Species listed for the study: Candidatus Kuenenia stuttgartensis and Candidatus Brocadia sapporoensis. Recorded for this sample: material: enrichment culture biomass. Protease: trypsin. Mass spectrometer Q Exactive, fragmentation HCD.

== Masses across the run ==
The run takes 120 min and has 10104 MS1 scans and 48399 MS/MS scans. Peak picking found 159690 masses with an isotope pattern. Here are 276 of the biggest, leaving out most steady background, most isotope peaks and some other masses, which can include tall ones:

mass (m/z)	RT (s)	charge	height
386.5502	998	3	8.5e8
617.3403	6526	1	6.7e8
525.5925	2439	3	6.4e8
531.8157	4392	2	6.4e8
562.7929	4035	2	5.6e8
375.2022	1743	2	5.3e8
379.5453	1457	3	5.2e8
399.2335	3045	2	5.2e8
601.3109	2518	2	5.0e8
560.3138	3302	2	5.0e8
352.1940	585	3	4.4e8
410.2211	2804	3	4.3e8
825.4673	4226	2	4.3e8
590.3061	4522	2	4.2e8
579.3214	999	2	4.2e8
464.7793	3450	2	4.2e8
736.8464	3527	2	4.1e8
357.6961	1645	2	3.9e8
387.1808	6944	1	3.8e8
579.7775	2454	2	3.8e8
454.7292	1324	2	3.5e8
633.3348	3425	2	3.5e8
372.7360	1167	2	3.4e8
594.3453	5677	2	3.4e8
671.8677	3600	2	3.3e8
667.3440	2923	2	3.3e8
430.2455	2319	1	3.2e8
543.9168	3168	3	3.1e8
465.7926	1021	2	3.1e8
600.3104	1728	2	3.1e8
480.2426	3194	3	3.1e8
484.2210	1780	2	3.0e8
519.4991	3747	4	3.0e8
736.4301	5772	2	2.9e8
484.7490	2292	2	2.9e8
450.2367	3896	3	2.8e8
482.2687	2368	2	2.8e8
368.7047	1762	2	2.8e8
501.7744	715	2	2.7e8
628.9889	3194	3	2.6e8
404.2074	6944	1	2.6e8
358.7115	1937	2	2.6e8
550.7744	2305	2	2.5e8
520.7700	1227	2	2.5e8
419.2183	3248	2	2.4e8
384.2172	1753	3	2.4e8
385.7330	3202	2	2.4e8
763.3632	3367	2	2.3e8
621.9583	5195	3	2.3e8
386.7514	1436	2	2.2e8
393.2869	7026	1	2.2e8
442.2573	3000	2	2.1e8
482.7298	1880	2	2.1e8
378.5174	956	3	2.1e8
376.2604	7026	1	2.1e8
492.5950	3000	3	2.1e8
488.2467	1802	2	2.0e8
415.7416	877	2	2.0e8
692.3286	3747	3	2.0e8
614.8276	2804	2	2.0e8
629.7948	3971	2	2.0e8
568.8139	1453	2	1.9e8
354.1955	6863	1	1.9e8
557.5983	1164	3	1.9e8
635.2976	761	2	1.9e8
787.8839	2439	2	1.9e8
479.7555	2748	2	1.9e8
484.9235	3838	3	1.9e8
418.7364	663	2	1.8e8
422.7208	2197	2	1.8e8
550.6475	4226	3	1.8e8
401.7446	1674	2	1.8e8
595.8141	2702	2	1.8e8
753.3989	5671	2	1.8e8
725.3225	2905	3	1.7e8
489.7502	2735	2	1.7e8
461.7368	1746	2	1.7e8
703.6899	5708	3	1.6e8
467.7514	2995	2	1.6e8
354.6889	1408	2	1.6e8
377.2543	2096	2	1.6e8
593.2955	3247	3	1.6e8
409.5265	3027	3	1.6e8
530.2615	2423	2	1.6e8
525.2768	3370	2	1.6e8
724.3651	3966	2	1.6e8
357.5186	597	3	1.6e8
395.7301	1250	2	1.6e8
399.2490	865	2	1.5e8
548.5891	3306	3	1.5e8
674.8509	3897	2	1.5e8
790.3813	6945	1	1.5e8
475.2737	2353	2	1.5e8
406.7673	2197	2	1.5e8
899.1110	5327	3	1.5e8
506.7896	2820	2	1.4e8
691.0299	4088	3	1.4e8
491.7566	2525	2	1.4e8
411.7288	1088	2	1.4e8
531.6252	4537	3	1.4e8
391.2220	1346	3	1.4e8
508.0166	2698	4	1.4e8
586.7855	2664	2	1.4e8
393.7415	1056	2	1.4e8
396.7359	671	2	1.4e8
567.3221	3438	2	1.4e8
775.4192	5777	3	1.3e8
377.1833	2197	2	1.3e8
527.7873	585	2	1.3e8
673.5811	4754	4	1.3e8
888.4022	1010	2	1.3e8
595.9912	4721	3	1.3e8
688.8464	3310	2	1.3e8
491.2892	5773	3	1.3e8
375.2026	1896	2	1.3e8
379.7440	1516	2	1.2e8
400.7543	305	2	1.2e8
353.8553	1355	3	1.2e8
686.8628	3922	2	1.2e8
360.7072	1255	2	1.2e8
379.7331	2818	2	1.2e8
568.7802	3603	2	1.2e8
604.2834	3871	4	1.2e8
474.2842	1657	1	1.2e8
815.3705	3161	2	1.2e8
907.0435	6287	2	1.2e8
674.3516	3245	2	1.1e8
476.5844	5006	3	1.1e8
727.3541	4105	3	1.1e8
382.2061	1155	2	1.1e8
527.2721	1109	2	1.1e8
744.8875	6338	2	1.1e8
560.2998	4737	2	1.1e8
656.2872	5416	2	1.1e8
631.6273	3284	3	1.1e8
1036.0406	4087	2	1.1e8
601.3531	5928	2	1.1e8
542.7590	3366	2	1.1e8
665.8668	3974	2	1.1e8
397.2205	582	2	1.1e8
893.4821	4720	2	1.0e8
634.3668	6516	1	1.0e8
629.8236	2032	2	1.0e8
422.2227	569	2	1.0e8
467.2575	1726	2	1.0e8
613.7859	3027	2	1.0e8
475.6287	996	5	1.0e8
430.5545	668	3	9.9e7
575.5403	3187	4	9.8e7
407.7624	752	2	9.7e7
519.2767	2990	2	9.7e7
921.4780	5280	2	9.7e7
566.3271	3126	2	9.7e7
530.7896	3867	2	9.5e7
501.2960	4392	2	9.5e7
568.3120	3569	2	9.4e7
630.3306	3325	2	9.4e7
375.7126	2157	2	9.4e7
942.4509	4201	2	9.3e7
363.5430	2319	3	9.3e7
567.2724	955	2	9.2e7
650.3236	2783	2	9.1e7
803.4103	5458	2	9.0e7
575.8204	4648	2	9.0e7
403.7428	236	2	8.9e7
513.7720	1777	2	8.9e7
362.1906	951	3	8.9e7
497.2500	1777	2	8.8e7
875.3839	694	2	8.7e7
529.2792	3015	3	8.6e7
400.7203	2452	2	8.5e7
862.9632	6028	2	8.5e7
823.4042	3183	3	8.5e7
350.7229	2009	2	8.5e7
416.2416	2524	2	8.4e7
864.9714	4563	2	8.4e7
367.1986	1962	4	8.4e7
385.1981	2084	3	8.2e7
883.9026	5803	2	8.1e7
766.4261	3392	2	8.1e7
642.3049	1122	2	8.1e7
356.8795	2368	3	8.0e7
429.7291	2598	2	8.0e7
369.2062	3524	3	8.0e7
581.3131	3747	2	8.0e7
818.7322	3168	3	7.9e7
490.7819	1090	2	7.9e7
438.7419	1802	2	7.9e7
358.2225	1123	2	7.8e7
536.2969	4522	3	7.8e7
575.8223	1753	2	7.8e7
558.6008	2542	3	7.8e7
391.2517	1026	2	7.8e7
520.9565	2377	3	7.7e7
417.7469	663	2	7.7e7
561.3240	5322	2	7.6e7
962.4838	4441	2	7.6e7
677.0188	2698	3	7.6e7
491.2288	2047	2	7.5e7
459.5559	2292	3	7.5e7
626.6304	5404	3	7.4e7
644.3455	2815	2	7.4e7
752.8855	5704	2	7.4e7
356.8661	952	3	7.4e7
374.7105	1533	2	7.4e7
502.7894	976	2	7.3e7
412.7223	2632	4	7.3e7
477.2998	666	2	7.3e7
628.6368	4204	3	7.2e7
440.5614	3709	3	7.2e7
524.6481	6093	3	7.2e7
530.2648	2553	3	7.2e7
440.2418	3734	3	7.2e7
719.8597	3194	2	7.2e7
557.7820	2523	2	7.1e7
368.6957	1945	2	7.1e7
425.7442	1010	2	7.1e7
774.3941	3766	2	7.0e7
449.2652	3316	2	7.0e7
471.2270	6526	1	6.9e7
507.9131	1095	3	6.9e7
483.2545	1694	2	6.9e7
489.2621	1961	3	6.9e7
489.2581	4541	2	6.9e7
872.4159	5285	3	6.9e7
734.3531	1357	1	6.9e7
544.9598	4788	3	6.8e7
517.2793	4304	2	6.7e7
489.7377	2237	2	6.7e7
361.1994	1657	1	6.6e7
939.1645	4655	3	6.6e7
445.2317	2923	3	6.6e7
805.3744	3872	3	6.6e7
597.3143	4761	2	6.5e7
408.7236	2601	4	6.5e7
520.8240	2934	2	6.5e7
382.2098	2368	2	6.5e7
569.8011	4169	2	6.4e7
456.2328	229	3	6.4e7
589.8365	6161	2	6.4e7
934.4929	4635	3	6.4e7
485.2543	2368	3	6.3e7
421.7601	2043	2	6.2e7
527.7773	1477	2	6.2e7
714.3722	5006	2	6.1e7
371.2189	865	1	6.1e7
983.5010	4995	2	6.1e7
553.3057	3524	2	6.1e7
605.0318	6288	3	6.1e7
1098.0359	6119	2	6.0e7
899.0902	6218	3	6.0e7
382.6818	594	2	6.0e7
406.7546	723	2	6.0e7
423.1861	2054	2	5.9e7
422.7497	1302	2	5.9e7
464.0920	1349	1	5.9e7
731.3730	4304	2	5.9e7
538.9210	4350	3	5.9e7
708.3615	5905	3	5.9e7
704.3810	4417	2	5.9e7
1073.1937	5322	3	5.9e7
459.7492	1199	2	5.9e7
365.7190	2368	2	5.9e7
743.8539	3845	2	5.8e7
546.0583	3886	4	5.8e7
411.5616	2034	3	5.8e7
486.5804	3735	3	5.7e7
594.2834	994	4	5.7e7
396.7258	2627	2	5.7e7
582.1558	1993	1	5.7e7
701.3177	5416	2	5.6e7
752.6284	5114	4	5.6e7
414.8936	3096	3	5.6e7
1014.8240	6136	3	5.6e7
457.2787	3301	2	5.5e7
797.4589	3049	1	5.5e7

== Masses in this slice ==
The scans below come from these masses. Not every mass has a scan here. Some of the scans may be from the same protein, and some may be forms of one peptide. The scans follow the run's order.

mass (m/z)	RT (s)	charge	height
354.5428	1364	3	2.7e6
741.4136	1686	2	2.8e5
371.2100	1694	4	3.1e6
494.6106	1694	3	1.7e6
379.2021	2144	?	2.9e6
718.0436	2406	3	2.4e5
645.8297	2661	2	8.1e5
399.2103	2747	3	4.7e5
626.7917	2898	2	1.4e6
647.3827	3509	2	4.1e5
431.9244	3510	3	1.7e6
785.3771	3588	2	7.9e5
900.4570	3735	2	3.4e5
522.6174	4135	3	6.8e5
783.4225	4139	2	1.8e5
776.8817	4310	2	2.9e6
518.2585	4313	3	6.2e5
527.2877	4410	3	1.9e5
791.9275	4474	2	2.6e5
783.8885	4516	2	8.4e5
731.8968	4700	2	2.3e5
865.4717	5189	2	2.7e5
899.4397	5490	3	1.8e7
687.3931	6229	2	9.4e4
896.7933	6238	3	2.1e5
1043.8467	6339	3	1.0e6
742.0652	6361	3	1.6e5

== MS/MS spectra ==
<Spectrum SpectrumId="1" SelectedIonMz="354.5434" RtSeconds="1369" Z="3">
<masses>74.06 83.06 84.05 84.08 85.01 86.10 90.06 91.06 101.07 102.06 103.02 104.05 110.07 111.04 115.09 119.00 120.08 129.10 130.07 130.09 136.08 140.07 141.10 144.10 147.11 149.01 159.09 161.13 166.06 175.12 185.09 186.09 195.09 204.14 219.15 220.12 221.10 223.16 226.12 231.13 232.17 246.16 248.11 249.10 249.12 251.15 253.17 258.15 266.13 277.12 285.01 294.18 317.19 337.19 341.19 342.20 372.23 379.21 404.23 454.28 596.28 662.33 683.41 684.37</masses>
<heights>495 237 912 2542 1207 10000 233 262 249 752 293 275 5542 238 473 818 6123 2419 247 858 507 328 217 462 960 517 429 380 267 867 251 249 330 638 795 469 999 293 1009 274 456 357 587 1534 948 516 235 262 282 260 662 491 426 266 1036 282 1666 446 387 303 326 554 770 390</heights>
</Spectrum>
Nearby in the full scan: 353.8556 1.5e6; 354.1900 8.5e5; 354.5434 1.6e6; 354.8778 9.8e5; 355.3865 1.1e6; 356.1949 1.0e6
Rank 1: IQHPTLPQK
Certainty: 90%
From: Hypothetical (Monoheme) protein (KsCSTR_07900, Q1PZE7, Kuenenia stuttgartiensis)
Peak assignments:
74.06 → y(1)^2
84.05 → Q-NH3 immonium
84.08 → K-NH3 immonium
86.10 → L/I immonium
101.07 → Q immonium
110.07 → H immonium
129.10 → y(1)-H2O
130.09 → y(1)-NH3
147.11 → y(1)
258.15 → y(2)-NH3
337.19 → b(6)-NH3^2
372.23 → y(3)
379.21 → b(3)
683.41 → y(6)

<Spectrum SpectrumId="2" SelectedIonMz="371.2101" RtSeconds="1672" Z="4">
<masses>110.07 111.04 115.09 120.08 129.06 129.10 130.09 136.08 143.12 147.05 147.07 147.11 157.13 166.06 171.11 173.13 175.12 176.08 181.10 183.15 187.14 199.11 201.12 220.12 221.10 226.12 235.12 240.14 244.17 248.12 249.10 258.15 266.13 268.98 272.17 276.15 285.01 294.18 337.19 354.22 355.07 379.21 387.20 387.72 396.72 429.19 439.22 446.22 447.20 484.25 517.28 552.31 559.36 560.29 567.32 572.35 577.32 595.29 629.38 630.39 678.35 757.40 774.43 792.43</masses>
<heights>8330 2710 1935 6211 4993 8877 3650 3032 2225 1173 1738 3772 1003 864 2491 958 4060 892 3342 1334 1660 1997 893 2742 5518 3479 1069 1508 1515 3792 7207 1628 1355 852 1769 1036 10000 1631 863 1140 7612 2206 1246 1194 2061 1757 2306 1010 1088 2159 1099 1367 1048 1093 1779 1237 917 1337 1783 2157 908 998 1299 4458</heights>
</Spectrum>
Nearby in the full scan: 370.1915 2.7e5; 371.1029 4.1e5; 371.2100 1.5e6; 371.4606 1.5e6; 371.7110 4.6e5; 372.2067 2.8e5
Against scan 1, the neutral mass is about 420.20 Da heavier. Shared peaks include that scan's b(3) and y(1). Moved by the same mass: that scan's y(3) to 792.43 (y(6) here).
Rank 1: IQHPTLPQKYEK
Certainty: 99%
From: Hypothetical (Monoheme) protein (KsCSTR_07900, Q1PZE7, Kuenenia stuttgartiensis)
Peak assignments:
110.07 → H immonium
129.10 → y(1)-H2O
130.09 → y(1)-NH3
136.08 → Y immonium
147.11 → y(1)
258.15 → y(2)-H2O
276.15 → y(2)
337.19 → b(6)-NH3^2
354.22 → internal PQK
379.21 → b(3)
387.72 → y(6)-H2O^2
396.72 → y(6)^2
439.22 → y(3)
517.28 → internal PQKY
552.31 → y(9)^2
560.29 → b(5)-NH3
567.32 → y(4)
678.35 → y(5)-NH3
792.43 → y(6)

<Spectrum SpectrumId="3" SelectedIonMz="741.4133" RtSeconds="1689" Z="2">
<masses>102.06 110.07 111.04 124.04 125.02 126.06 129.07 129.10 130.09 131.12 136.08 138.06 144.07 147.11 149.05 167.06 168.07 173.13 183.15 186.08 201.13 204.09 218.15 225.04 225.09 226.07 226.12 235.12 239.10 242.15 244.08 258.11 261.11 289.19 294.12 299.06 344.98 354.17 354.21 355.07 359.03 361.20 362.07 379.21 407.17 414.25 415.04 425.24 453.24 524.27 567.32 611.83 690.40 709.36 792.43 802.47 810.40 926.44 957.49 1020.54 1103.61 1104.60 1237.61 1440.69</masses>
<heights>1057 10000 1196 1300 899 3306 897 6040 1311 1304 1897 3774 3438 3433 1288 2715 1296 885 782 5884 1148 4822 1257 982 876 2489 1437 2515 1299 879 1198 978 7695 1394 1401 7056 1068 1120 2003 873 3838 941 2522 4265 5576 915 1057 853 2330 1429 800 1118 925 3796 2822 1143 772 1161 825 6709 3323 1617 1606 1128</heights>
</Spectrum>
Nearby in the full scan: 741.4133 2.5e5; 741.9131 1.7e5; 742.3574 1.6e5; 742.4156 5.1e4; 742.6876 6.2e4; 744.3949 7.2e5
The same neutral mass as scan 2, at another charge and at about the same time. The peaks in common include scan 2's b(3), y(1), y(4) and y(6).
Rank 1: IQHPTLPQKYEK
Certainty: 90%
From: Hypothetical (Monoheme) protein (KsCSTR_07900, Q1PZE7, Kuenenia stuttgartiensis)
Peak assignments:
102.06 → E immonium
110.07 → H immonium
129.10 → y(1)-H2O
130.09 → y(1)-NH3
136.08 → Y immonium
147.11 → y(1)
242.15 → b(2)
354.21 → internal PQK
361.20 → b(3)-H2O
379.21 → b(3)
567.32 → y(4)
611.83 → y(10)-H2O^2
690.40 → b(6)
792.43 → y(6)
1103.61 → y(9)

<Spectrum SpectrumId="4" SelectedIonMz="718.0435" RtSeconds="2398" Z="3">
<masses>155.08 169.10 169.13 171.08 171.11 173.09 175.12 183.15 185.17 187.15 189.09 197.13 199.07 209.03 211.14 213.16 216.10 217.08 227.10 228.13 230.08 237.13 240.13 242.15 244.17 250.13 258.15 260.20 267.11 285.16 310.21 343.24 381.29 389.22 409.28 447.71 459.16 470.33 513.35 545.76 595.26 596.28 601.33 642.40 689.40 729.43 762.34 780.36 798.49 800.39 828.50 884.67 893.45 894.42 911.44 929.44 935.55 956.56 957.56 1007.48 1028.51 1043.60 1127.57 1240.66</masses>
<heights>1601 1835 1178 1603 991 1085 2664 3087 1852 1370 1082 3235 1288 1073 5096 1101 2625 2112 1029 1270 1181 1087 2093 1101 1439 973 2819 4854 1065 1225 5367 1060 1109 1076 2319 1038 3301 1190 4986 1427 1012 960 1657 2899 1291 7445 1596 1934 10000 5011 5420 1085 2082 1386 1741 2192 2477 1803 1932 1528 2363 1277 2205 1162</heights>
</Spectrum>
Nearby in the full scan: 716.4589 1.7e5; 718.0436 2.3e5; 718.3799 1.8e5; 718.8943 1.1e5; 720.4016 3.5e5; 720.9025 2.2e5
Rank 1: IPEHDSTINTSQVSEPLRK via the M+1 peak
Certainty: 99%
From: Putative serine protease Do (KsCSTR_25590, Q1Q724, Kuenenia stuttgartiensis)
Peak assignments:
183.15 → a(2)
211.14 → b(2)
513.35 → y(4)
545.76 → b(10)-H2O^2
642.40 → y(5)
729.43 → y(6)
762.34 → b(7)-H2O
780.36 → b(7)
828.50 → y(7)
893.45 → b(8)
956.56 → y(8)
957.56 → y(8) M+1
1007.48 → b(9)
1043.60 → y(9)
1240.66 → y(11)-H2O

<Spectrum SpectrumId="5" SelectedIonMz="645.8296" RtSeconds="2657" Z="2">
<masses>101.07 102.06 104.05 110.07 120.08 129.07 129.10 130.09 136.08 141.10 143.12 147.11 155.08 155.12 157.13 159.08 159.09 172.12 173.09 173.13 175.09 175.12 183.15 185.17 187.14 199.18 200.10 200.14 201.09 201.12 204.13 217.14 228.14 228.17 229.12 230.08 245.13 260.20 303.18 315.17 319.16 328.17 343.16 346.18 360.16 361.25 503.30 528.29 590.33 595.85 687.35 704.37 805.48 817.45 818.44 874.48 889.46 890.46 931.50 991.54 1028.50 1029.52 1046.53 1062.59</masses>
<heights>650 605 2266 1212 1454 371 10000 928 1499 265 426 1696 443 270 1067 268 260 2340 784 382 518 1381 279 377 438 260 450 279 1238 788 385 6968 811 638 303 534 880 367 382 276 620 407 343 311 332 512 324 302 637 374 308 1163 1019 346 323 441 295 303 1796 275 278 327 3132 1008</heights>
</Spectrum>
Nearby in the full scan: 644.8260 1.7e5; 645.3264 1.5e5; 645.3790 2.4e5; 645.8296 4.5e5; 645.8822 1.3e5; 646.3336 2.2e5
Rank 1: MIDGGLNSSIQR
Certainty: 99%
From: Uncharacterized protein (kustc1097, Q1PX87, Kuenenia stuttgartiensis)
Peak assignments:
101.07 → Q immonium
104.05 → M immonium
175.12 → y(1)
217.14 → a(2)
228.14 → internal GGL
230.08 → internal DGG
245.13 → b(2)
303.18 → y(2)
315.17 → internal LNS
343.16 → internal IDGG
360.16 → b(3)
503.30 → y(4)
590.33 → y(5)
687.35 → y(6)-NH3
704.37 → y(6)
817.45 → y(7)
874.48 → y(8)
931.50 → y(9)
1046.53 → y(10)

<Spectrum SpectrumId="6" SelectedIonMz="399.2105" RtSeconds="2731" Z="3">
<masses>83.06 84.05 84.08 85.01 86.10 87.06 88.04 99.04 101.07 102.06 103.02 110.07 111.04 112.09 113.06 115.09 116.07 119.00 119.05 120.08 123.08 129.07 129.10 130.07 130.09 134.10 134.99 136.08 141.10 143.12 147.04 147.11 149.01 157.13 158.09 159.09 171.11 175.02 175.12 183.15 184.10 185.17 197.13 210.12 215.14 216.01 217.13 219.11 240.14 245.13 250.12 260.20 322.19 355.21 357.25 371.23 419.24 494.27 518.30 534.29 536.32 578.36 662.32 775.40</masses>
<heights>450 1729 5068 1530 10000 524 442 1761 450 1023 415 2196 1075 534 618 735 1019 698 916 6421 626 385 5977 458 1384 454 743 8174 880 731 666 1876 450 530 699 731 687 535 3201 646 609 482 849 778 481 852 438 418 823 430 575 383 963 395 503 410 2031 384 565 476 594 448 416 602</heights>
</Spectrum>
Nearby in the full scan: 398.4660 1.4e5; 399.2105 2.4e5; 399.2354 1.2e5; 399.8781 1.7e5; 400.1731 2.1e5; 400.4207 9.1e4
Rank 1: YEKLENPFR
Certainty: 65%
From: Hypothetical (Monoheme) protein (KsCSTR_07900, Q1PZE7, Kuenenia stuttgartiensis), if the peptide is right
Peak assignments:
84.05 → E-H2O immonium
84.08 → K-NH3 immonium
86.10 → L/I immonium
87.06 → N immonium
102.06 → E immonium
112.09 → R-NH3 immonium
120.08 → F immonium
136.08 → Y immonium
158.09 → y(1)-NH3
175.12 → y(1)
210.12 → y(3)^2
217.13 → internal PF-CO
245.13 → internal PF
322.19 → y(2)
371.23 → internal EKL
419.24 → y(3)
534.29 → b(4)
662.32 → y(5)
775.40 → y(6)

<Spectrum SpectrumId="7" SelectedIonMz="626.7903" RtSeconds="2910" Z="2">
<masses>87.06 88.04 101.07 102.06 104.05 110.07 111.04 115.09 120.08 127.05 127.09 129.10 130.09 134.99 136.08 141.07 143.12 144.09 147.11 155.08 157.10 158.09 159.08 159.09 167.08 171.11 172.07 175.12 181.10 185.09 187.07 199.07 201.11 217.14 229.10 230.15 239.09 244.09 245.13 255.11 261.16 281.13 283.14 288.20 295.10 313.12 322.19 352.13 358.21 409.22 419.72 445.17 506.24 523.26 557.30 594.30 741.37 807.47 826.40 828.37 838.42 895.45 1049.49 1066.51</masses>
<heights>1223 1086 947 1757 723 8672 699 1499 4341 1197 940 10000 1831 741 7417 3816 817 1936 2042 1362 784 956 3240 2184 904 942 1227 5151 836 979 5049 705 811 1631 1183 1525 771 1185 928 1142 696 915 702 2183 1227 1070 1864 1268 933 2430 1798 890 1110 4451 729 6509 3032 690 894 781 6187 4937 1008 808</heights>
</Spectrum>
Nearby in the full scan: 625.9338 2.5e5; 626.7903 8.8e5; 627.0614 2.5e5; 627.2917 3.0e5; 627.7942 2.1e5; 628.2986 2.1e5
Rank 1: ADGNGPFANSFR
Certainty: 99%
From: Hypothetical (Monoheme) protein (KsCSTR_07900, Q1PZE7, Kuenenia stuttgartiensis)
Peak assignments:
87.06 → N immonium
88.04 → D immonium
120.08 → F immonium
127.09 → internal GP-CO
155.08 → internal GP
158.09 → y(1)-NH3
159.08 → a(2)
172.07 → internal GN
175.12 → y(1)
187.07 → b(2)
217.14 → internal PF-CO
244.09 → b(3)
245.13 → internal PF
322.19 → y(2)
409.22 → y(3)
419.72 → y(7)^2
506.24 → y(4)-NH3
523.26 → y(4)
594.30 → y(5)
741.37 → y(6)
838.42 → y(7)
895.45 → y(8)
1049.49 → y(10)-NH3
1066.51 → y(10)

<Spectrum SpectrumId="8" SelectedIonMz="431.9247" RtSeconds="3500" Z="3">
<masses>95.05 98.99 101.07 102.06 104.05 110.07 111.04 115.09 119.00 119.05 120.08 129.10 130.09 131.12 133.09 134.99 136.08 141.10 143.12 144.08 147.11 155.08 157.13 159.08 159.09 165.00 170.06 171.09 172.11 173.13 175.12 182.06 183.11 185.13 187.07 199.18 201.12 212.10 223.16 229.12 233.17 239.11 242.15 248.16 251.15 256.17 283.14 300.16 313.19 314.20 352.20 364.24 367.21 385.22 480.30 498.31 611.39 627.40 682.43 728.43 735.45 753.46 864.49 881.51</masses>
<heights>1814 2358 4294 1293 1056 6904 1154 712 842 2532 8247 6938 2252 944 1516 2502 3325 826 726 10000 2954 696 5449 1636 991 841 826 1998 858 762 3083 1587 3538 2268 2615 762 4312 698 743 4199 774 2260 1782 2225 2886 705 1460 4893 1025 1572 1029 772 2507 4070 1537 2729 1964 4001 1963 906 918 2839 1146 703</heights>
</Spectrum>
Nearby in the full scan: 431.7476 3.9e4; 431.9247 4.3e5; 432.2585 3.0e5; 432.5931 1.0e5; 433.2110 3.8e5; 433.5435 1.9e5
Rank 1: LDALQAAILHTK
Certainty: 99%
From: Strongly similar to pleiotrophic regulatory protein DegT (degT, Q1PV37, Kuenenia stuttgartiensis)
Peak assignments:
101.07 → Q immonium
110.07 → H immonium
129.10 → y(1)-H2O
130.09 → y(1)-NH3
147.11 → y(1)
201.12 → a(2)
229.12 → b(2)
248.16 → y(2)
256.17 → internal AAI
300.16 → b(3)
313.19 → internal ALQ
352.20 → internal LHT
364.24 → internal ILH
367.21 → y(3)-H2O
385.22 → y(3)
480.30 → y(4)-H2O
498.31 → y(4)
611.39 → y(5)
682.43 → y(6)
735.45 → y(7)-H2O
753.46 → y(7)
864.49 → y(8)-NH3

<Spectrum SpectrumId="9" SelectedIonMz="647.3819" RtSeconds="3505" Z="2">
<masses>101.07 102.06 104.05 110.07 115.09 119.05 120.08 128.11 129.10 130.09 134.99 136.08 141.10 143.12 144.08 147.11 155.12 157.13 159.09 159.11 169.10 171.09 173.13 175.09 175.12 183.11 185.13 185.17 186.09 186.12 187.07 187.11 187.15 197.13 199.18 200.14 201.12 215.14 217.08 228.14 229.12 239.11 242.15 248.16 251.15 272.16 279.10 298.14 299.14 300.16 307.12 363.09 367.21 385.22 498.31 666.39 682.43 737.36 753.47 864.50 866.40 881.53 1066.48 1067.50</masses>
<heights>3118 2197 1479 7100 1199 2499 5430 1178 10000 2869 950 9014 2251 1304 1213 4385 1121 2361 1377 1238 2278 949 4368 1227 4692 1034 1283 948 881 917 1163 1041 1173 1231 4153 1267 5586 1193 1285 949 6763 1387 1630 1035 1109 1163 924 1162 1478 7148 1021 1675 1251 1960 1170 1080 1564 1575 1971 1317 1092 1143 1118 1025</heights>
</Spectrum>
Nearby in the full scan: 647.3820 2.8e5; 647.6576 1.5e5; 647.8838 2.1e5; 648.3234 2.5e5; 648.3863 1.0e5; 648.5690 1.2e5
The same neutral mass as scan 8, in a different charge state and at about the same time. The peaks in common include scan 8's b(2), b(3), y(1), y(2), y(3), y(4), y(6) and y(7).
Rank 1: LDALQAAILHTK
Certainty: 99%
From: Strongly similar to pleiotrophic regulatory protein DegT (degT, Q1PV37, Kuenenia stuttgartiensis)
Peak assignments:
101.07 → Q immonium
110.07 → H immonium
129.10 → y(1)-H2O
130.09 → y(1)-NH3
147.11 → y(1)
201.12 → a(2)
229.12 → b(2)
248.16 → y(2)
272.16 → a(3)
300.16 → b(3)
367.21 → y(3)-H2O
385.22 → y(3)
498.31 → y(4)
682.43 → y(6)
753.47 → y(7)
864.50 → y(8)-NH3
881.53 → y(8)

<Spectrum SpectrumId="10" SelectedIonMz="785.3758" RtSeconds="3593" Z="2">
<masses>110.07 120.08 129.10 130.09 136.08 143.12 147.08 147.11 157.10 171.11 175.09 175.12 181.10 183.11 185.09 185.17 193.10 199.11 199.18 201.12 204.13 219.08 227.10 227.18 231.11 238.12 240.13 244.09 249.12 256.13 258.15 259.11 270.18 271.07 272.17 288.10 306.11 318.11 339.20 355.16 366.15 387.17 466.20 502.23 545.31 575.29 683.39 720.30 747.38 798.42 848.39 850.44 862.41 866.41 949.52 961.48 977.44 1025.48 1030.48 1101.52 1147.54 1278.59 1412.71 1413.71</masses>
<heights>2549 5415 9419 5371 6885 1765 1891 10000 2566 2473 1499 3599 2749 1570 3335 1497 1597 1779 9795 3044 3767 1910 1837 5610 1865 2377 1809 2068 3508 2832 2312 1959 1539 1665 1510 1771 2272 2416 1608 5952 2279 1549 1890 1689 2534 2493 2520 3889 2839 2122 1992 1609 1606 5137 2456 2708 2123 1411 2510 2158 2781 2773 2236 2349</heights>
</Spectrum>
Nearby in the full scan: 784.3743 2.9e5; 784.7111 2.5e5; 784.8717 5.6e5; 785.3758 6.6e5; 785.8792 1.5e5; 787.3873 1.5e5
Rank 1: IIMGEYDTAGVM(+15.99)PR via the M+1 peak
Certainty: 75%
From: Hypothetical (Monoheme) protein (KsCSTR_07900, Q1PZE7, Kuenenia stuttgartiensis), if the peptide is right
Peak assignments:
136.08 → Y immonium
175.12 → y(1)
199.18 → a(2)
227.18 → b(2)
272.17 → y(2)
575.29 → y(5)
683.39 → y(7)-CH4SO
747.38 → y(7)
798.42 → y(8)-CH4SO
862.41 → y(8)
961.48 → y(9)-CH4SO
1025.48 → y(9)
1147.54 → y(11)-CH4SO

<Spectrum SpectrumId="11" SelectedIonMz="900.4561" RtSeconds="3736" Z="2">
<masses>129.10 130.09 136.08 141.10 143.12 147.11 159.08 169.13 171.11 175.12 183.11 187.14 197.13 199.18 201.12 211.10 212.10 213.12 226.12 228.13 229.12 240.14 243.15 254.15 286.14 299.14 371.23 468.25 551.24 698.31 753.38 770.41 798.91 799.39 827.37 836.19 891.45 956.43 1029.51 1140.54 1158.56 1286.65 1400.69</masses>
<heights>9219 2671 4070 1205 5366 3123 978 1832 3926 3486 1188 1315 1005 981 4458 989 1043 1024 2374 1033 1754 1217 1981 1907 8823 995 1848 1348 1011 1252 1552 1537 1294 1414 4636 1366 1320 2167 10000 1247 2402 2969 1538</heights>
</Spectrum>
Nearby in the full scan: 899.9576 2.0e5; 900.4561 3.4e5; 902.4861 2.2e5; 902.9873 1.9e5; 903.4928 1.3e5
Rank 1: GIDLNKEPTREPMDAL via the M+1 peak
Certainty: 90%
From: Type II toxin-antitoxin system HicB family antitoxin (kuste2353, Q1Q6A0, Kuenenia stuttgartiensis)
Peak assignments:
143.12 → a(2)
171.11 → b(2)
286.14 → b(3)
753.38 → b(7)-NH3
770.41 → b(7)
891.45 → parent-NH3^2
1029.51 → y(9)
1140.54 → y(10)-H2O
1158.56 → y(10)
1286.65 → y(11)
1400.69 → y(12)

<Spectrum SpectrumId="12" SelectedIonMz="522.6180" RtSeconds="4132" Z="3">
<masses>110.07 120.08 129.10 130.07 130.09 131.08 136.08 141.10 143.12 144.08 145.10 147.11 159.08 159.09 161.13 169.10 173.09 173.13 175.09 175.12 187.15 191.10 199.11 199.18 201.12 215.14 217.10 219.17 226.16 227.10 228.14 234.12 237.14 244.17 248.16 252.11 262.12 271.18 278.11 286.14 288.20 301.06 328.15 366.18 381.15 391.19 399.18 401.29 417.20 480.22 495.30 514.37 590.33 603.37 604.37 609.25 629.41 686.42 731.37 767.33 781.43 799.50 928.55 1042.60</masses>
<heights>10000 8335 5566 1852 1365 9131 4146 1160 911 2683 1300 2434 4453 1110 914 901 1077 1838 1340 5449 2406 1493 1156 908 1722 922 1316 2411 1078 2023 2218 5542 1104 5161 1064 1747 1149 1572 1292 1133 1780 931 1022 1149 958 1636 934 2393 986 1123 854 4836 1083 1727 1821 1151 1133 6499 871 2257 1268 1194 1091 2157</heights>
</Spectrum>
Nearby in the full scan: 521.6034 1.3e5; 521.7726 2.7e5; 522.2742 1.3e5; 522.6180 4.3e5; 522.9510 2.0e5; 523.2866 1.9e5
Rank 1: SAEVHNEIGDLLLR
Certainty: 99%
From: Putative serine protease Do (KsCSTR_25590, Q1Q724, Kuenenia stuttgartiensis)
Peak assignments:
110.07 → H immonium
131.08 → a(2)
159.08 → b(2)
175.12 → y(1)
271.18 → y(2)-NH3
286.14 → internal IGD
288.20 → y(2)
366.18 → internal EVH
381.15 → internal HNE
401.29 → y(3)
480.22 → internal EVHN
514.37 → y(4)
590.33 → y(10)^2
629.41 → y(5)
686.42 → y(6)
767.33 → b(7)
799.50 → y(7)
928.55 → y(8)
1042.60 → y(9)

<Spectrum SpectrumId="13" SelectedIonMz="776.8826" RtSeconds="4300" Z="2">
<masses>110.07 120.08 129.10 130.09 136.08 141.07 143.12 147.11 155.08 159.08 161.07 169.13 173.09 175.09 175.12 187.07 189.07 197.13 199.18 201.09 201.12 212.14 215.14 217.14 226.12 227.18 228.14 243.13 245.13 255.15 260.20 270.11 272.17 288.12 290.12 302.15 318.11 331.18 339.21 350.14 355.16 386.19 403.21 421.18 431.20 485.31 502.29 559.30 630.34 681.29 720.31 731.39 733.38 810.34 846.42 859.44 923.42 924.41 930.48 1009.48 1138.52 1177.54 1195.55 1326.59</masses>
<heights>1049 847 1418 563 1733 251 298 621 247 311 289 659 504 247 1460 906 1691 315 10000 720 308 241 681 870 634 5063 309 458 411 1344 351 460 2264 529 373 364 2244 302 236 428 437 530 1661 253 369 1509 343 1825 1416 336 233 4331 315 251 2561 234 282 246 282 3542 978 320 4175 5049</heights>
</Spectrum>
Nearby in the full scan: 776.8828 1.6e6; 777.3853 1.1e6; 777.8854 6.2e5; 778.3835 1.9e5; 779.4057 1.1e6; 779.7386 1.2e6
Rank 1: IIMGEYDTAGVMPR
Certainty: 99%
From: Hypothetical (Monoheme) protein (KsCSTR_07900, Q1PZE7, Kuenenia stuttgartiensis)
Peak assignments:
136.08 → Y immonium
155.08 → internal TA-H2O
159.08 → internal GE-CO
161.07 → internal MG-CO
173.09 → internal TA
175.12 → y(1)
187.07 → internal GE
189.07 → internal MG
199.18 → a(2)
217.14 → internal IM-CO
227.18 → b(2)
228.14 → internal AGV
245.13 → internal IM
255.15 → y(2)-NH3
270.11 → internal DTA-H2O
272.17 → y(2)
288.12 → internal DTA
302.15 → internal IMG
318.11 → internal MGE
350.14 → internal GEY
386.19 → y(3)-NH3
403.21 → y(3)
431.20 → internal IMGE
502.29 → y(4)
559.30 → y(5)
630.34 → y(6)
731.39 → y(7)
846.42 → y(8)
923.42 → b(8)
1009.48 → y(9)
1138.52 → y(10)
1177.54 → y(11)-H2O
1195.55 → y(11)
1326.59 → y(12)

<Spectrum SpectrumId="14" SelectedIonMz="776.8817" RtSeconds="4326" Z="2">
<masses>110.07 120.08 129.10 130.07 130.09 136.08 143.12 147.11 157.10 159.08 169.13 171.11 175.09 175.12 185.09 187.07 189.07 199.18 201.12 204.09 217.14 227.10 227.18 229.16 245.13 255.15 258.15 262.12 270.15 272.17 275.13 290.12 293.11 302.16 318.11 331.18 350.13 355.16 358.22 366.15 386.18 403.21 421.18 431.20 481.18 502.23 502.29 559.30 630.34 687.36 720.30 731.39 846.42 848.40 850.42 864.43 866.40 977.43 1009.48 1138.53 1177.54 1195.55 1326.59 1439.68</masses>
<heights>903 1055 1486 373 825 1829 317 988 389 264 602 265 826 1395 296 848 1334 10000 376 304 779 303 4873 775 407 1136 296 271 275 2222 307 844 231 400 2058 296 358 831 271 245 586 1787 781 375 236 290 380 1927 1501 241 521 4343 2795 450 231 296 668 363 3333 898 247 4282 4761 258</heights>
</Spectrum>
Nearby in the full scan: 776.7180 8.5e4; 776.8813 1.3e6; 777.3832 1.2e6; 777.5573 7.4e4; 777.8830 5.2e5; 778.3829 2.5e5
Same precursor as scan 13 and at about the same time. Recurring here: that scan's y(5), y(6), y(7), y(8), y(9), y(10), y(11) and y(12).
Rank 1: IIMGEYDTAGVMPR
Certainty: 99%
From: Hypothetical (Monoheme) protein (KsCSTR_07900, Q1PZE7, Kuenenia stuttgartiensis)
Peak assignments:
129.10 → internal GV-CO
136.08 → Y immonium
157.10 → internal GV
159.08 → internal GE-CO
175.12 → y(1)
187.07 → internal GE
189.07 → internal MG
199.18 → a(2)
217.14 → internal IM-CO
227.18 → b(2)
245.13 → internal IM
255.15 → y(2)-NH3
272.17 → y(2)
293.11 → internal EY
302.16 → internal IMG
318.11 → internal MGE
350.13 → internal GEY
358.22 → b(3)
386.18 → y(3)-NH3
403.21 → y(3)
431.20 → internal IMGE
481.18 → internal MGEY
559.30 → y(5)
630.34 → y(6)
731.39 → y(7)
846.42 → y(8)
1009.48 → y(9)
1138.53 → y(10)
1177.54 → y(11)-H2O
1195.55 → y(11)
1326.59 → y(12)
1439.68 → y(13)

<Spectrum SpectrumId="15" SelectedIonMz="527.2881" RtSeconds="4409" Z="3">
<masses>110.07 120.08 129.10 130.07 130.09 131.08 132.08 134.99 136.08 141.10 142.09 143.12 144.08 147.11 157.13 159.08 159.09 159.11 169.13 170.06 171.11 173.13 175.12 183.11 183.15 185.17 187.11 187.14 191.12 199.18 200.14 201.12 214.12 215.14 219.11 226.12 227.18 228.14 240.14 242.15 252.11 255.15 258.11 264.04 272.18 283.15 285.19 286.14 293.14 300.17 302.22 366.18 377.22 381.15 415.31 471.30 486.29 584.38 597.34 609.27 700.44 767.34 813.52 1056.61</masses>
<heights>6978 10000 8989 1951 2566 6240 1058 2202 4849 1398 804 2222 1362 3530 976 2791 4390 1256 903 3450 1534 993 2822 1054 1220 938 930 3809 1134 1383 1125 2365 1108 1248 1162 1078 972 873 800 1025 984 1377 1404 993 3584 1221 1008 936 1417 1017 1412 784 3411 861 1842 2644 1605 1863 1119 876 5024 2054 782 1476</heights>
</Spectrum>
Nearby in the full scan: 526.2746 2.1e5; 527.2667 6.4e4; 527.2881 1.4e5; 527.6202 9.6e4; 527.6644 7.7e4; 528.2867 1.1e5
Rank 1: SAEVHNEIGDLLLR(+14.02)
Certainty: 50%
From: Putative serine protease Do (KsCSTR_25590, Q1Q724, Kuenenia stuttgartiensis), if the peptide is right
Peak assignments:
110.07 → H immonium
131.08 → a(2)
159.08 → b(2)
285.19 → y(2)-NH3
286.14 → internal IGD
302.22 → y(2)
366.18 → internal EVH
381.15 → internal HNE
415.31 → y(3)
597.34 → y(10)^2
700.44 → y(6)
767.34 → b(7)
813.52 → y(7)
1056.61 → y(9)

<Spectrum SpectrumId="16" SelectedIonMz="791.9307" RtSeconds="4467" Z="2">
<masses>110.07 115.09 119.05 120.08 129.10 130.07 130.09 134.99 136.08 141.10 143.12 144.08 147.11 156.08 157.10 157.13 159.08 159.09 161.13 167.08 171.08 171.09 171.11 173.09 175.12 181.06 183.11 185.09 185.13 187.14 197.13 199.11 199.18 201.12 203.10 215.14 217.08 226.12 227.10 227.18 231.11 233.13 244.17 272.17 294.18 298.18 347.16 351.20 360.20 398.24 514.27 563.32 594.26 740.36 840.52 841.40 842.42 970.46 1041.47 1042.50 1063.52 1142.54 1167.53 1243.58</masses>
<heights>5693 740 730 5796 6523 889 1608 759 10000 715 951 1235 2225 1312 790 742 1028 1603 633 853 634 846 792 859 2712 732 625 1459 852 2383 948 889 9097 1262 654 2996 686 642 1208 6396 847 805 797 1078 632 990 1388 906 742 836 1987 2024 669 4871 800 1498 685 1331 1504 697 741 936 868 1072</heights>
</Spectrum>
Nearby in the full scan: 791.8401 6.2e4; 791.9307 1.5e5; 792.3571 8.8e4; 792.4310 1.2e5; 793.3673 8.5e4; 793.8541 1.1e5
Rank 1: LILTTAETPEYGFK
Certainty: 90%
From: Uncharacterized protein (kustc1097, Q1PX87, Kuenenia stuttgartiensis)
Peak assignments:
120.08 → F immonium
129.10 → y(1)-H2O
130.09 → y(1)-NH3
136.08 → Y immonium
147.11 → y(1)
171.11 → internal TP-CO
173.09 → internal TA
185.09 → internal TT-H2O
187.14 → internal LT-CO
197.13 → internal LT-H2O
199.11 → internal TP
199.18 → a(2)
203.10 → internal TT
215.14 → internal LT
227.10 → internal PE
227.18 → b(2)
294.18 → y(2)
351.20 → y(3)
514.27 → y(4)
594.26 → internal PEYGF
740.36 → y(6)
841.40 → y(7)
970.46 → y(8)
1142.54 → y(10)
1243.58 → y(11)

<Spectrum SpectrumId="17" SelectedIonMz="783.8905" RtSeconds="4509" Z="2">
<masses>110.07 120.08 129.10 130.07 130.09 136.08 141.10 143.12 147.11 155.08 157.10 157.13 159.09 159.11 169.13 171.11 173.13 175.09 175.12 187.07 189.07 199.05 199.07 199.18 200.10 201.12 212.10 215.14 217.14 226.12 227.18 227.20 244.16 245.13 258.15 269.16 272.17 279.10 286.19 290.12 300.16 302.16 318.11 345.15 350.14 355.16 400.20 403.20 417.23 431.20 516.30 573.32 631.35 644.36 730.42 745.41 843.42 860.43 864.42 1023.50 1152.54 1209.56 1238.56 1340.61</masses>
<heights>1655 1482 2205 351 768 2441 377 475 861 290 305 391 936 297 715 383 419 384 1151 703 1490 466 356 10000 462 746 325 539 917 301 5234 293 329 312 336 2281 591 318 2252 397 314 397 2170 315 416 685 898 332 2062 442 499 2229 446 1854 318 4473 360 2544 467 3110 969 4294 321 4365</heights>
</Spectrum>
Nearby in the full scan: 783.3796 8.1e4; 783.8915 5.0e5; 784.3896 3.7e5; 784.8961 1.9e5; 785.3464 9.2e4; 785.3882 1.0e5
Compared with scan 13, this peptide measures about 14.02 Da heavier. Shared peaks include scan 13's b(2). Shifted by that mass: scan 13's y(2) to 286.19, y(3) to 417.23, y(4) to 516.30, y(5) to 573.32, y(6) to 644.36.
Rank 1: IIMGEYDTAGVMPR(+14.02)
Certainty: 60%
From: Hypothetical (Monoheme) protein (KsCSTR_07900, Q1PZE7, Kuenenia stuttgartiensis), if the peptide is right
Peak assignments:
129.10 → internal GV-CO
136.08 → Y immonium
157.10 → internal GV
187.07 → internal GE
189.07 → internal MG
199.18 → a(2)
217.14 → internal IM-CO
227.18 → b(2)
245.13 → internal IM
269.16 → y(2)-NH3
279.10 → internal YD
286.19 → y(2)
302.16 → internal IMG
318.11 → internal MGE
350.14 → internal GEY
400.20 → y(3)-NH3
417.23 → y(3)
431.20 → internal IMGE
516.30 → y(4)
573.32 → y(5)
644.36 → y(6)
745.41 → y(7)
860.43 → y(8)
1023.50 → y(9)
1152.54 → y(10)
1209.56 → y(11)
1340.61 → y(12)

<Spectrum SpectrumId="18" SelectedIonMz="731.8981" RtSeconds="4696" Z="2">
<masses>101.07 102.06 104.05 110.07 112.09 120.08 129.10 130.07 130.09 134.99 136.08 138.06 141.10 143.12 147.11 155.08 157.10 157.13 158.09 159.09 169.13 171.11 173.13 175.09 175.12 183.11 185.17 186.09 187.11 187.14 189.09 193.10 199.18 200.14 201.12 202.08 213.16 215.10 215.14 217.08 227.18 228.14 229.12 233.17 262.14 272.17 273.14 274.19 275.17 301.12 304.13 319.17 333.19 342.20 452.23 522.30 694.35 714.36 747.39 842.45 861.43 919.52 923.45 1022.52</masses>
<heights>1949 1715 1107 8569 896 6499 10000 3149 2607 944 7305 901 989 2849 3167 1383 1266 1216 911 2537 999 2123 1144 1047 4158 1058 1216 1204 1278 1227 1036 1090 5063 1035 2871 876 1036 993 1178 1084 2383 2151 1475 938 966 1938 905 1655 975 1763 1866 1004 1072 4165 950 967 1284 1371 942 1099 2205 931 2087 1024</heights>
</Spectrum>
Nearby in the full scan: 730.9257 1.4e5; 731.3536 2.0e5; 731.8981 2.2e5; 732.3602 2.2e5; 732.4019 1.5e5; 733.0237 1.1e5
Rank 1: ILDVVTQGDFIDK
Certainty: 99%
From: Uncharacterized protein (kustc1097, Q1PX87, Kuenenia stuttgartiensis)
Peak assignments:
101.07 → Q immonium
120.08 → F immonium
129.10 → y(1)-H2O
130.09 → y(1)-NH3
147.11 → y(1)
199.18 → a(2)
227.18 → b(2)
262.14 → y(2)
301.12 → internal QGD
342.20 → b(3)
522.30 → y(4)
694.35 → y(6)
923.45 → y(8)
1022.52 → y(9)

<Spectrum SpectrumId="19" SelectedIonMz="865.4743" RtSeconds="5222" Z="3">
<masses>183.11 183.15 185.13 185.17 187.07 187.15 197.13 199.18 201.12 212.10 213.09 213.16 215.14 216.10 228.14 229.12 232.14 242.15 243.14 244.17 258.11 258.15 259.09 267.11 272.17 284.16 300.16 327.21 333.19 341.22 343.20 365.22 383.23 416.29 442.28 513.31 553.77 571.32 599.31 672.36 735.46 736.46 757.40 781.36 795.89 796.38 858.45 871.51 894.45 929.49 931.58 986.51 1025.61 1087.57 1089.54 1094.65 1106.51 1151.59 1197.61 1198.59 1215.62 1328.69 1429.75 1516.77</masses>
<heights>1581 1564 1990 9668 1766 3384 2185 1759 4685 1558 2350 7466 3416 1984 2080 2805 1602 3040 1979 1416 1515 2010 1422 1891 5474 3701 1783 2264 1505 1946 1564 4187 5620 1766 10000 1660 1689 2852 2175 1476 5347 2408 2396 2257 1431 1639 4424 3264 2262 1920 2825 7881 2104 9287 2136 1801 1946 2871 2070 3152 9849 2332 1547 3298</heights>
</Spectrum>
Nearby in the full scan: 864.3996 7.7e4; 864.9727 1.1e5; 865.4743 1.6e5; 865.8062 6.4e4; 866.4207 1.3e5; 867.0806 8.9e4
Rank 1: EHLSEQGIETVIYYPVPLHLQK via the M+1 peak
Certainty: 45%
From: Strongly similar to pleiotrophic regulatory protein DegT (degT, Q1PV37, Kuenenia stuttgartiensis), if the peptide is right
Peak assignments:
258.15 → y(2)-NH3
267.11 → b(2)
553.77 → b(10)-H2O^2
735.46 → y(6)
781.36 → b(7)
894.45 → b(8)
931.58 → y(8)
1094.65 → y(9)
1106.51 → b(10)-H2O
1151.59 → b(20)-NH3^2
1215.62 → b(21)-NH3^2

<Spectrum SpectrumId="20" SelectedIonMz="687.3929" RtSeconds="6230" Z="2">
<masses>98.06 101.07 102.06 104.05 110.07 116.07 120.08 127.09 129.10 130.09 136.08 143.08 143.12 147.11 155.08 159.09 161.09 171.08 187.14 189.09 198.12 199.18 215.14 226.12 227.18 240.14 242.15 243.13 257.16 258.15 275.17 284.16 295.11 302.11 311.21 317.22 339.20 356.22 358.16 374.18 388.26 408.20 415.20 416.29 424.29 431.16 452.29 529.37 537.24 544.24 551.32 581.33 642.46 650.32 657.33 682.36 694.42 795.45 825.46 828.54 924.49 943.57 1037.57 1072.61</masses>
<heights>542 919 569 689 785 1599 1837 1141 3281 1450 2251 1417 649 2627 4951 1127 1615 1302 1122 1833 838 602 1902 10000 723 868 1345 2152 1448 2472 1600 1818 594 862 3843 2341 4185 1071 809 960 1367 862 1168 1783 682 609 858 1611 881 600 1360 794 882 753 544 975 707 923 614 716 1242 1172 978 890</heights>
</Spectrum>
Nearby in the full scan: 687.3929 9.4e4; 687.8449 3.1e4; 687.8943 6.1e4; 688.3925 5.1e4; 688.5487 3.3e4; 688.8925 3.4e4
Rank 1: STLEDWILVGLK
Certainty: 99%
From: Type II toxin-antitoxin system HicB family antitoxin (kuste2353, Q1Q6A0, Kuenenia stuttgartiensis)
Peak assignments:
102.06 → E immonium
129.10 → y(1)-H2O
130.09 → y(1)-NH3
147.11 → y(1)
159.09 → W immonium
161.09 → a(2)
171.08 → b(2)-H2O
189.09 → b(2)
284.16 → b(3)-H2O
317.22 → y(3)
358.16 → internal LED
415.20 → internal DWI
416.29 → y(4)
431.16 → internal EDW
529.37 → y(5)
544.24 → internal LEDW
642.46 → y(6)
828.54 → y(7)
943.57 → y(8)
1072.61 → y(9)

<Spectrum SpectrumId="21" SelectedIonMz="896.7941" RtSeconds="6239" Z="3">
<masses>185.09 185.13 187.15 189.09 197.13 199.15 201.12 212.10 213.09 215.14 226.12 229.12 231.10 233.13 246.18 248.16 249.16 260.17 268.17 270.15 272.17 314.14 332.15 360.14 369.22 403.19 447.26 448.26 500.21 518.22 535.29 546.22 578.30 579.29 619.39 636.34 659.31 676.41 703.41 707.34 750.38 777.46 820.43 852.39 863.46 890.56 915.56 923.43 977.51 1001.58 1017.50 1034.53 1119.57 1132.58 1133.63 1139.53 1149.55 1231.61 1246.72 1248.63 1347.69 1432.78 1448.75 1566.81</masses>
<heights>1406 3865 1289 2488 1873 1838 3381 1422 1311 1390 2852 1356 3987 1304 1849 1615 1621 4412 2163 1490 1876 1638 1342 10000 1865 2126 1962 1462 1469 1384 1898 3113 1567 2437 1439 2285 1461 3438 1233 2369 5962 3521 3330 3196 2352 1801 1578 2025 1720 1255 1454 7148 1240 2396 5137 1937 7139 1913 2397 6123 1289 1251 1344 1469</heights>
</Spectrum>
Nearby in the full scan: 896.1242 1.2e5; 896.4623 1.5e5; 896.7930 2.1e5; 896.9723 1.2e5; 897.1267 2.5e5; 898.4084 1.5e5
Rank 1: ALLPVHLFGQC(+57.02)AEMDAILEMAQTK via the M+2 peak
Certainty: 85%
From: Strongly similar to pleiotrophic regulatory protein DegT (degT, Q1PV37, Kuenenia stuttgartiensis)
Peak assignments:
185.13 → b(2)
248.16 → y(2)
447.26 → y(4)
578.30 → y(5)
707.34 → y(6)
820.43 → y(7)
1119.57 → y(10)

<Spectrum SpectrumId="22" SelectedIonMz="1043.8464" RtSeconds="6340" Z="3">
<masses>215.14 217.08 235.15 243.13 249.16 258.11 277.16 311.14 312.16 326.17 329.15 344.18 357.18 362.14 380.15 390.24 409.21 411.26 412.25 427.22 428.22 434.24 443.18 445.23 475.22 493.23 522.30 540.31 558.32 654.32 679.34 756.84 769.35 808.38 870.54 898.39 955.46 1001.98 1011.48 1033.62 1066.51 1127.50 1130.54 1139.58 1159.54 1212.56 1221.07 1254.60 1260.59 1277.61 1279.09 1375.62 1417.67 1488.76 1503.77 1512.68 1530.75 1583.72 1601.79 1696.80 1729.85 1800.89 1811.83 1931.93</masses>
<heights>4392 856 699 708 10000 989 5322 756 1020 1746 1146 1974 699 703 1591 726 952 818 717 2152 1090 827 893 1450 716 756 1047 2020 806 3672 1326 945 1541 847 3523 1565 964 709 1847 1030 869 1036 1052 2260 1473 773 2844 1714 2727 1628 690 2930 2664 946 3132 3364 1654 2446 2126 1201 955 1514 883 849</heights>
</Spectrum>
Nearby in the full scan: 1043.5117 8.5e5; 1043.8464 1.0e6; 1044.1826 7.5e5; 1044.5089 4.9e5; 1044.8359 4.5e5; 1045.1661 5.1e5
Rank 1: YILSEYVEQAMAQALYDKLEDSTFSGR via the M+2 peak
Certainty: 98%
From: Type II toxin-antitoxin system HicB family antitoxin (kuste2353, Q1Q6A0, Kuenenia stuttgartiensis)
Peak assignments:
249.16 → a(2)
277.16 → b(2)
311.14 → internal EQA-H2O
329.15 → internal EQA
357.18 → internal VEQ
362.14 → internal SEY-H2O
380.15 → internal SEY
390.24 → b(3)
428.22 → internal VEQA
493.23 → internal LSEY
654.32 → y(6)
769.35 → y(7)
898.39 → y(8)
1001.98 → y(18)^2
1011.48 → y(9)
1130.54 → y(20)^2
1139.58 → y(10)
1254.60 → y(11)
1417.67 → y(12)
1530.75 → y(13)
1601.79 → y(14)
1729.85 → y(15)
1800.89 → y(16)
1931.93 → y(17)
Another precursor seems to contribute: TLETLLGLQEAM(+15.99)DLAHDTGFFENTTTSR, charge 3, m/z 1043.17; its peaks: b(2) 215.14, b(3) 344.18, b(4) 445.23, b(5) 558.32, y(6) 679.34, y(7) 808.38, y(8) 955.46, y(10) 1159.54, y(11) 1260.59, y(12) 1375.62, y(13) 1512.68, y(14) 1583.72, y(15) 1696.80, y(16) 1811.83

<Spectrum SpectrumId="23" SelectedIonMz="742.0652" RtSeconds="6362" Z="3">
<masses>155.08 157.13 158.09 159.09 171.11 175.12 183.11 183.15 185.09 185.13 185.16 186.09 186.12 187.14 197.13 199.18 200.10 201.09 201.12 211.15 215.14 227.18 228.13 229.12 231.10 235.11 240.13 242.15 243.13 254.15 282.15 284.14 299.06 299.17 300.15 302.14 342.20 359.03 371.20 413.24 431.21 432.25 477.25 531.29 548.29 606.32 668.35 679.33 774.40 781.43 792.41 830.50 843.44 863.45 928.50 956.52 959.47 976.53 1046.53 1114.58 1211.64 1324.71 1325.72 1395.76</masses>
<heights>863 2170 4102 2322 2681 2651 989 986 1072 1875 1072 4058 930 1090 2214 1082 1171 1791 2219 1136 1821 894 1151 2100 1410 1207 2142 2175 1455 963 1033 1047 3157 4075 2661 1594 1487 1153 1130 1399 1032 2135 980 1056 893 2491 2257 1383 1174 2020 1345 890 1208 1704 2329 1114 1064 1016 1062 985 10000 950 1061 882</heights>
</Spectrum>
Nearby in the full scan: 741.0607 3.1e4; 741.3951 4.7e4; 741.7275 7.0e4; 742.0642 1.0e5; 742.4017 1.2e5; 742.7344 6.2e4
Rank 1: YAIGVSSGTDALLLALMAC(+57.02)GIK
Certainty: 90%
From: Strongly similar to pleiotrophic regulatory protein DegT (degT, Q1PV37, Kuenenia stuttgartiensis)
Peak assignments:
235.11 → b(2)
477.25 → y(4)
548.29 → y(5)
679.33 → y(6)
792.41 → y(7)
863.45 → y(8)
976.53 → y(9)
Another precursor seems to contribute: NALTEAVEALPWFIHQVER, charge 3, m/z 741.72; its peaks: y(1) 175.12, b(2) 186.09, b(3) 299.17, y(4) 531.29, y(6) 781.43, y(7) 928.50, y(8) 1114.58, y(9) 1211.64, y(10) 1324.71, y(11) 1395.76

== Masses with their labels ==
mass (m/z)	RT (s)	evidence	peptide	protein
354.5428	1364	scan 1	IQHPTLPQK	Hypothetical (Monoheme) protein (Q1PZE7)
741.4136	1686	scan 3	IQHPTLPQKYEK	Hypothetical (Monoheme) protein (Q1PZE7)
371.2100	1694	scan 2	IQHPTLPQKYEK	Hypothetical (Monoheme) protein (Q1PZE7)
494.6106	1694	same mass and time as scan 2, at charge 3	IQHPTLPQKYEK	Hypothetical (Monoheme) protein (Q1PZE7)
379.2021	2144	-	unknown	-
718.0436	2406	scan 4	IPEHDSTINTSQVSEPLRK via the M+1 peak	Putative serine protease Do (Q1Q724)
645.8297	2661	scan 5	MIDGGLNSSIQR	Uncharacterized protein (Q1PX87)
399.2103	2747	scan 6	YEKLENPFR (uncertain)	Hypothetical (Monoheme) protein (Q1PZE7), if the peptide is right
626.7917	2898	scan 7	ADGNGPFANSFR	Hypothetical (Monoheme) protein (Q1PZE7)
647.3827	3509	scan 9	LDALQAAILHTK	degT
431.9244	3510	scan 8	LDALQAAILHTK	degT
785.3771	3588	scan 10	IIMGEYDTAGVM(+15.99)PR via the M+1 peak (uncertain)	Hypothetical (Monoheme) protein (Q1PZE7), if the peptide is right
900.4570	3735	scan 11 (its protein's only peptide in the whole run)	GIDLNKEPTREPMDAL via the M+1 peak	Type II toxin-antitoxin system HicB family antitoxin (Q1Q6A0) (rests on one peptide)
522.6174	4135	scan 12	SAEVHNEIGDLLLR	Putative serine protease Do (Q1Q724)
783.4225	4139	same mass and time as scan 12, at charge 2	SAEVHNEIGDLLLR	Putative serine protease Do (Q1Q724)
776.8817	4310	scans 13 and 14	IIMGEYDTAGVMPR	Hypothetical (Monoheme) protein (Q1PZE7)
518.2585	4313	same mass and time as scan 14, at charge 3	IIMGEYDTAGVMPR	Hypothetical (Monoheme) protein (Q1PZE7)
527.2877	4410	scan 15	SAEVHNEIGDLLLR(+14.02) (only a guess)	Putative serine protease Do (Q1Q724), if the peptide is right
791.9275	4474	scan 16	LILTTAETPEYGFK	Uncharacterized protein (Q1PX87)
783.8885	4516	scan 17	IIMGEYDTAGVMPR(+14.02) (uncertain)	Hypothetical (Monoheme) protein (Q1PZE7), if the peptide is right
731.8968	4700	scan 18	ILDVVTQGDFIDK	Uncharacterized protein (Q1PX87)
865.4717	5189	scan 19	EHLSEQGIETVIYYPVPLHLQK via the M+1 peak (only a guess)	degT, if the peptide is right
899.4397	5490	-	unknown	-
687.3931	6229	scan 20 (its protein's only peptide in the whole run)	STLEDWILVGLK	Type II toxin-antitoxin system HicB family antitoxin (Q1Q6A0) (rests on one peptide)
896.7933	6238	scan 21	ALLPVHLFGQC(+57.02)AEMDAILEMAQTK via the M+2 peak	degT
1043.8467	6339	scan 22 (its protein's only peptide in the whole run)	YILSEYVEQAMAQALYDKLEDSTFSGR via the M+2 peak	Type II toxin-antitoxin system HicB family antitoxin (Q1Q6A0) (rests on one peptide)
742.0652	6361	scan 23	YAIGVSSGTDALLLALMAC(+57.02)GIK	degT

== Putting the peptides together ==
- Scans 1, 2, 3, 7, 13 and 14: 4 peptides of Hypothetical (Monoheme) protein (KsCSTR_07900, Q1PZE7, Kuenenia stuttgartiensis). These scans cover residues 122-133, 169-180 and 237-250 of its 256 residues. Scans 6, 10 and 17 may belong here too.
- Scans 4 and 12: 2 peptides of Putative serine protease Do (KsCSTR_25590, Q1Q724, Kuenenia stuttgartiensis). These scans cover residues 237-255 and 277-290 of its 346 residues. Scan 15 may belong here too.
- Scans 5, 16 and 18: 3 peptides of Uncharacterized protein (kustc1097, Q1PX87, Kuenenia stuttgartiensis). These scans cover residues 100-111, 469-482 and 515-527 of its 546 residues.
- Scans 8, 9, 21 and 23: 3 peptides of Strongly similar to pleiotrophic regulatory protein DegT (degT, Q1PV37, Kuenenia stuttgartiensis). These scans cover residues 61-82, 135-158 and 239-250 of its 376 residues. Scan 19 may belong here too.
- Scans 11, 20 and 22: 3 peptides of Type II toxin-antitoxin system HicB family antitoxin (kuste2353, Q1Q6A0, Kuenenia stuttgartiensis). These scans cover residues 20-46, 69-80 and 90-105 of its 105 residues.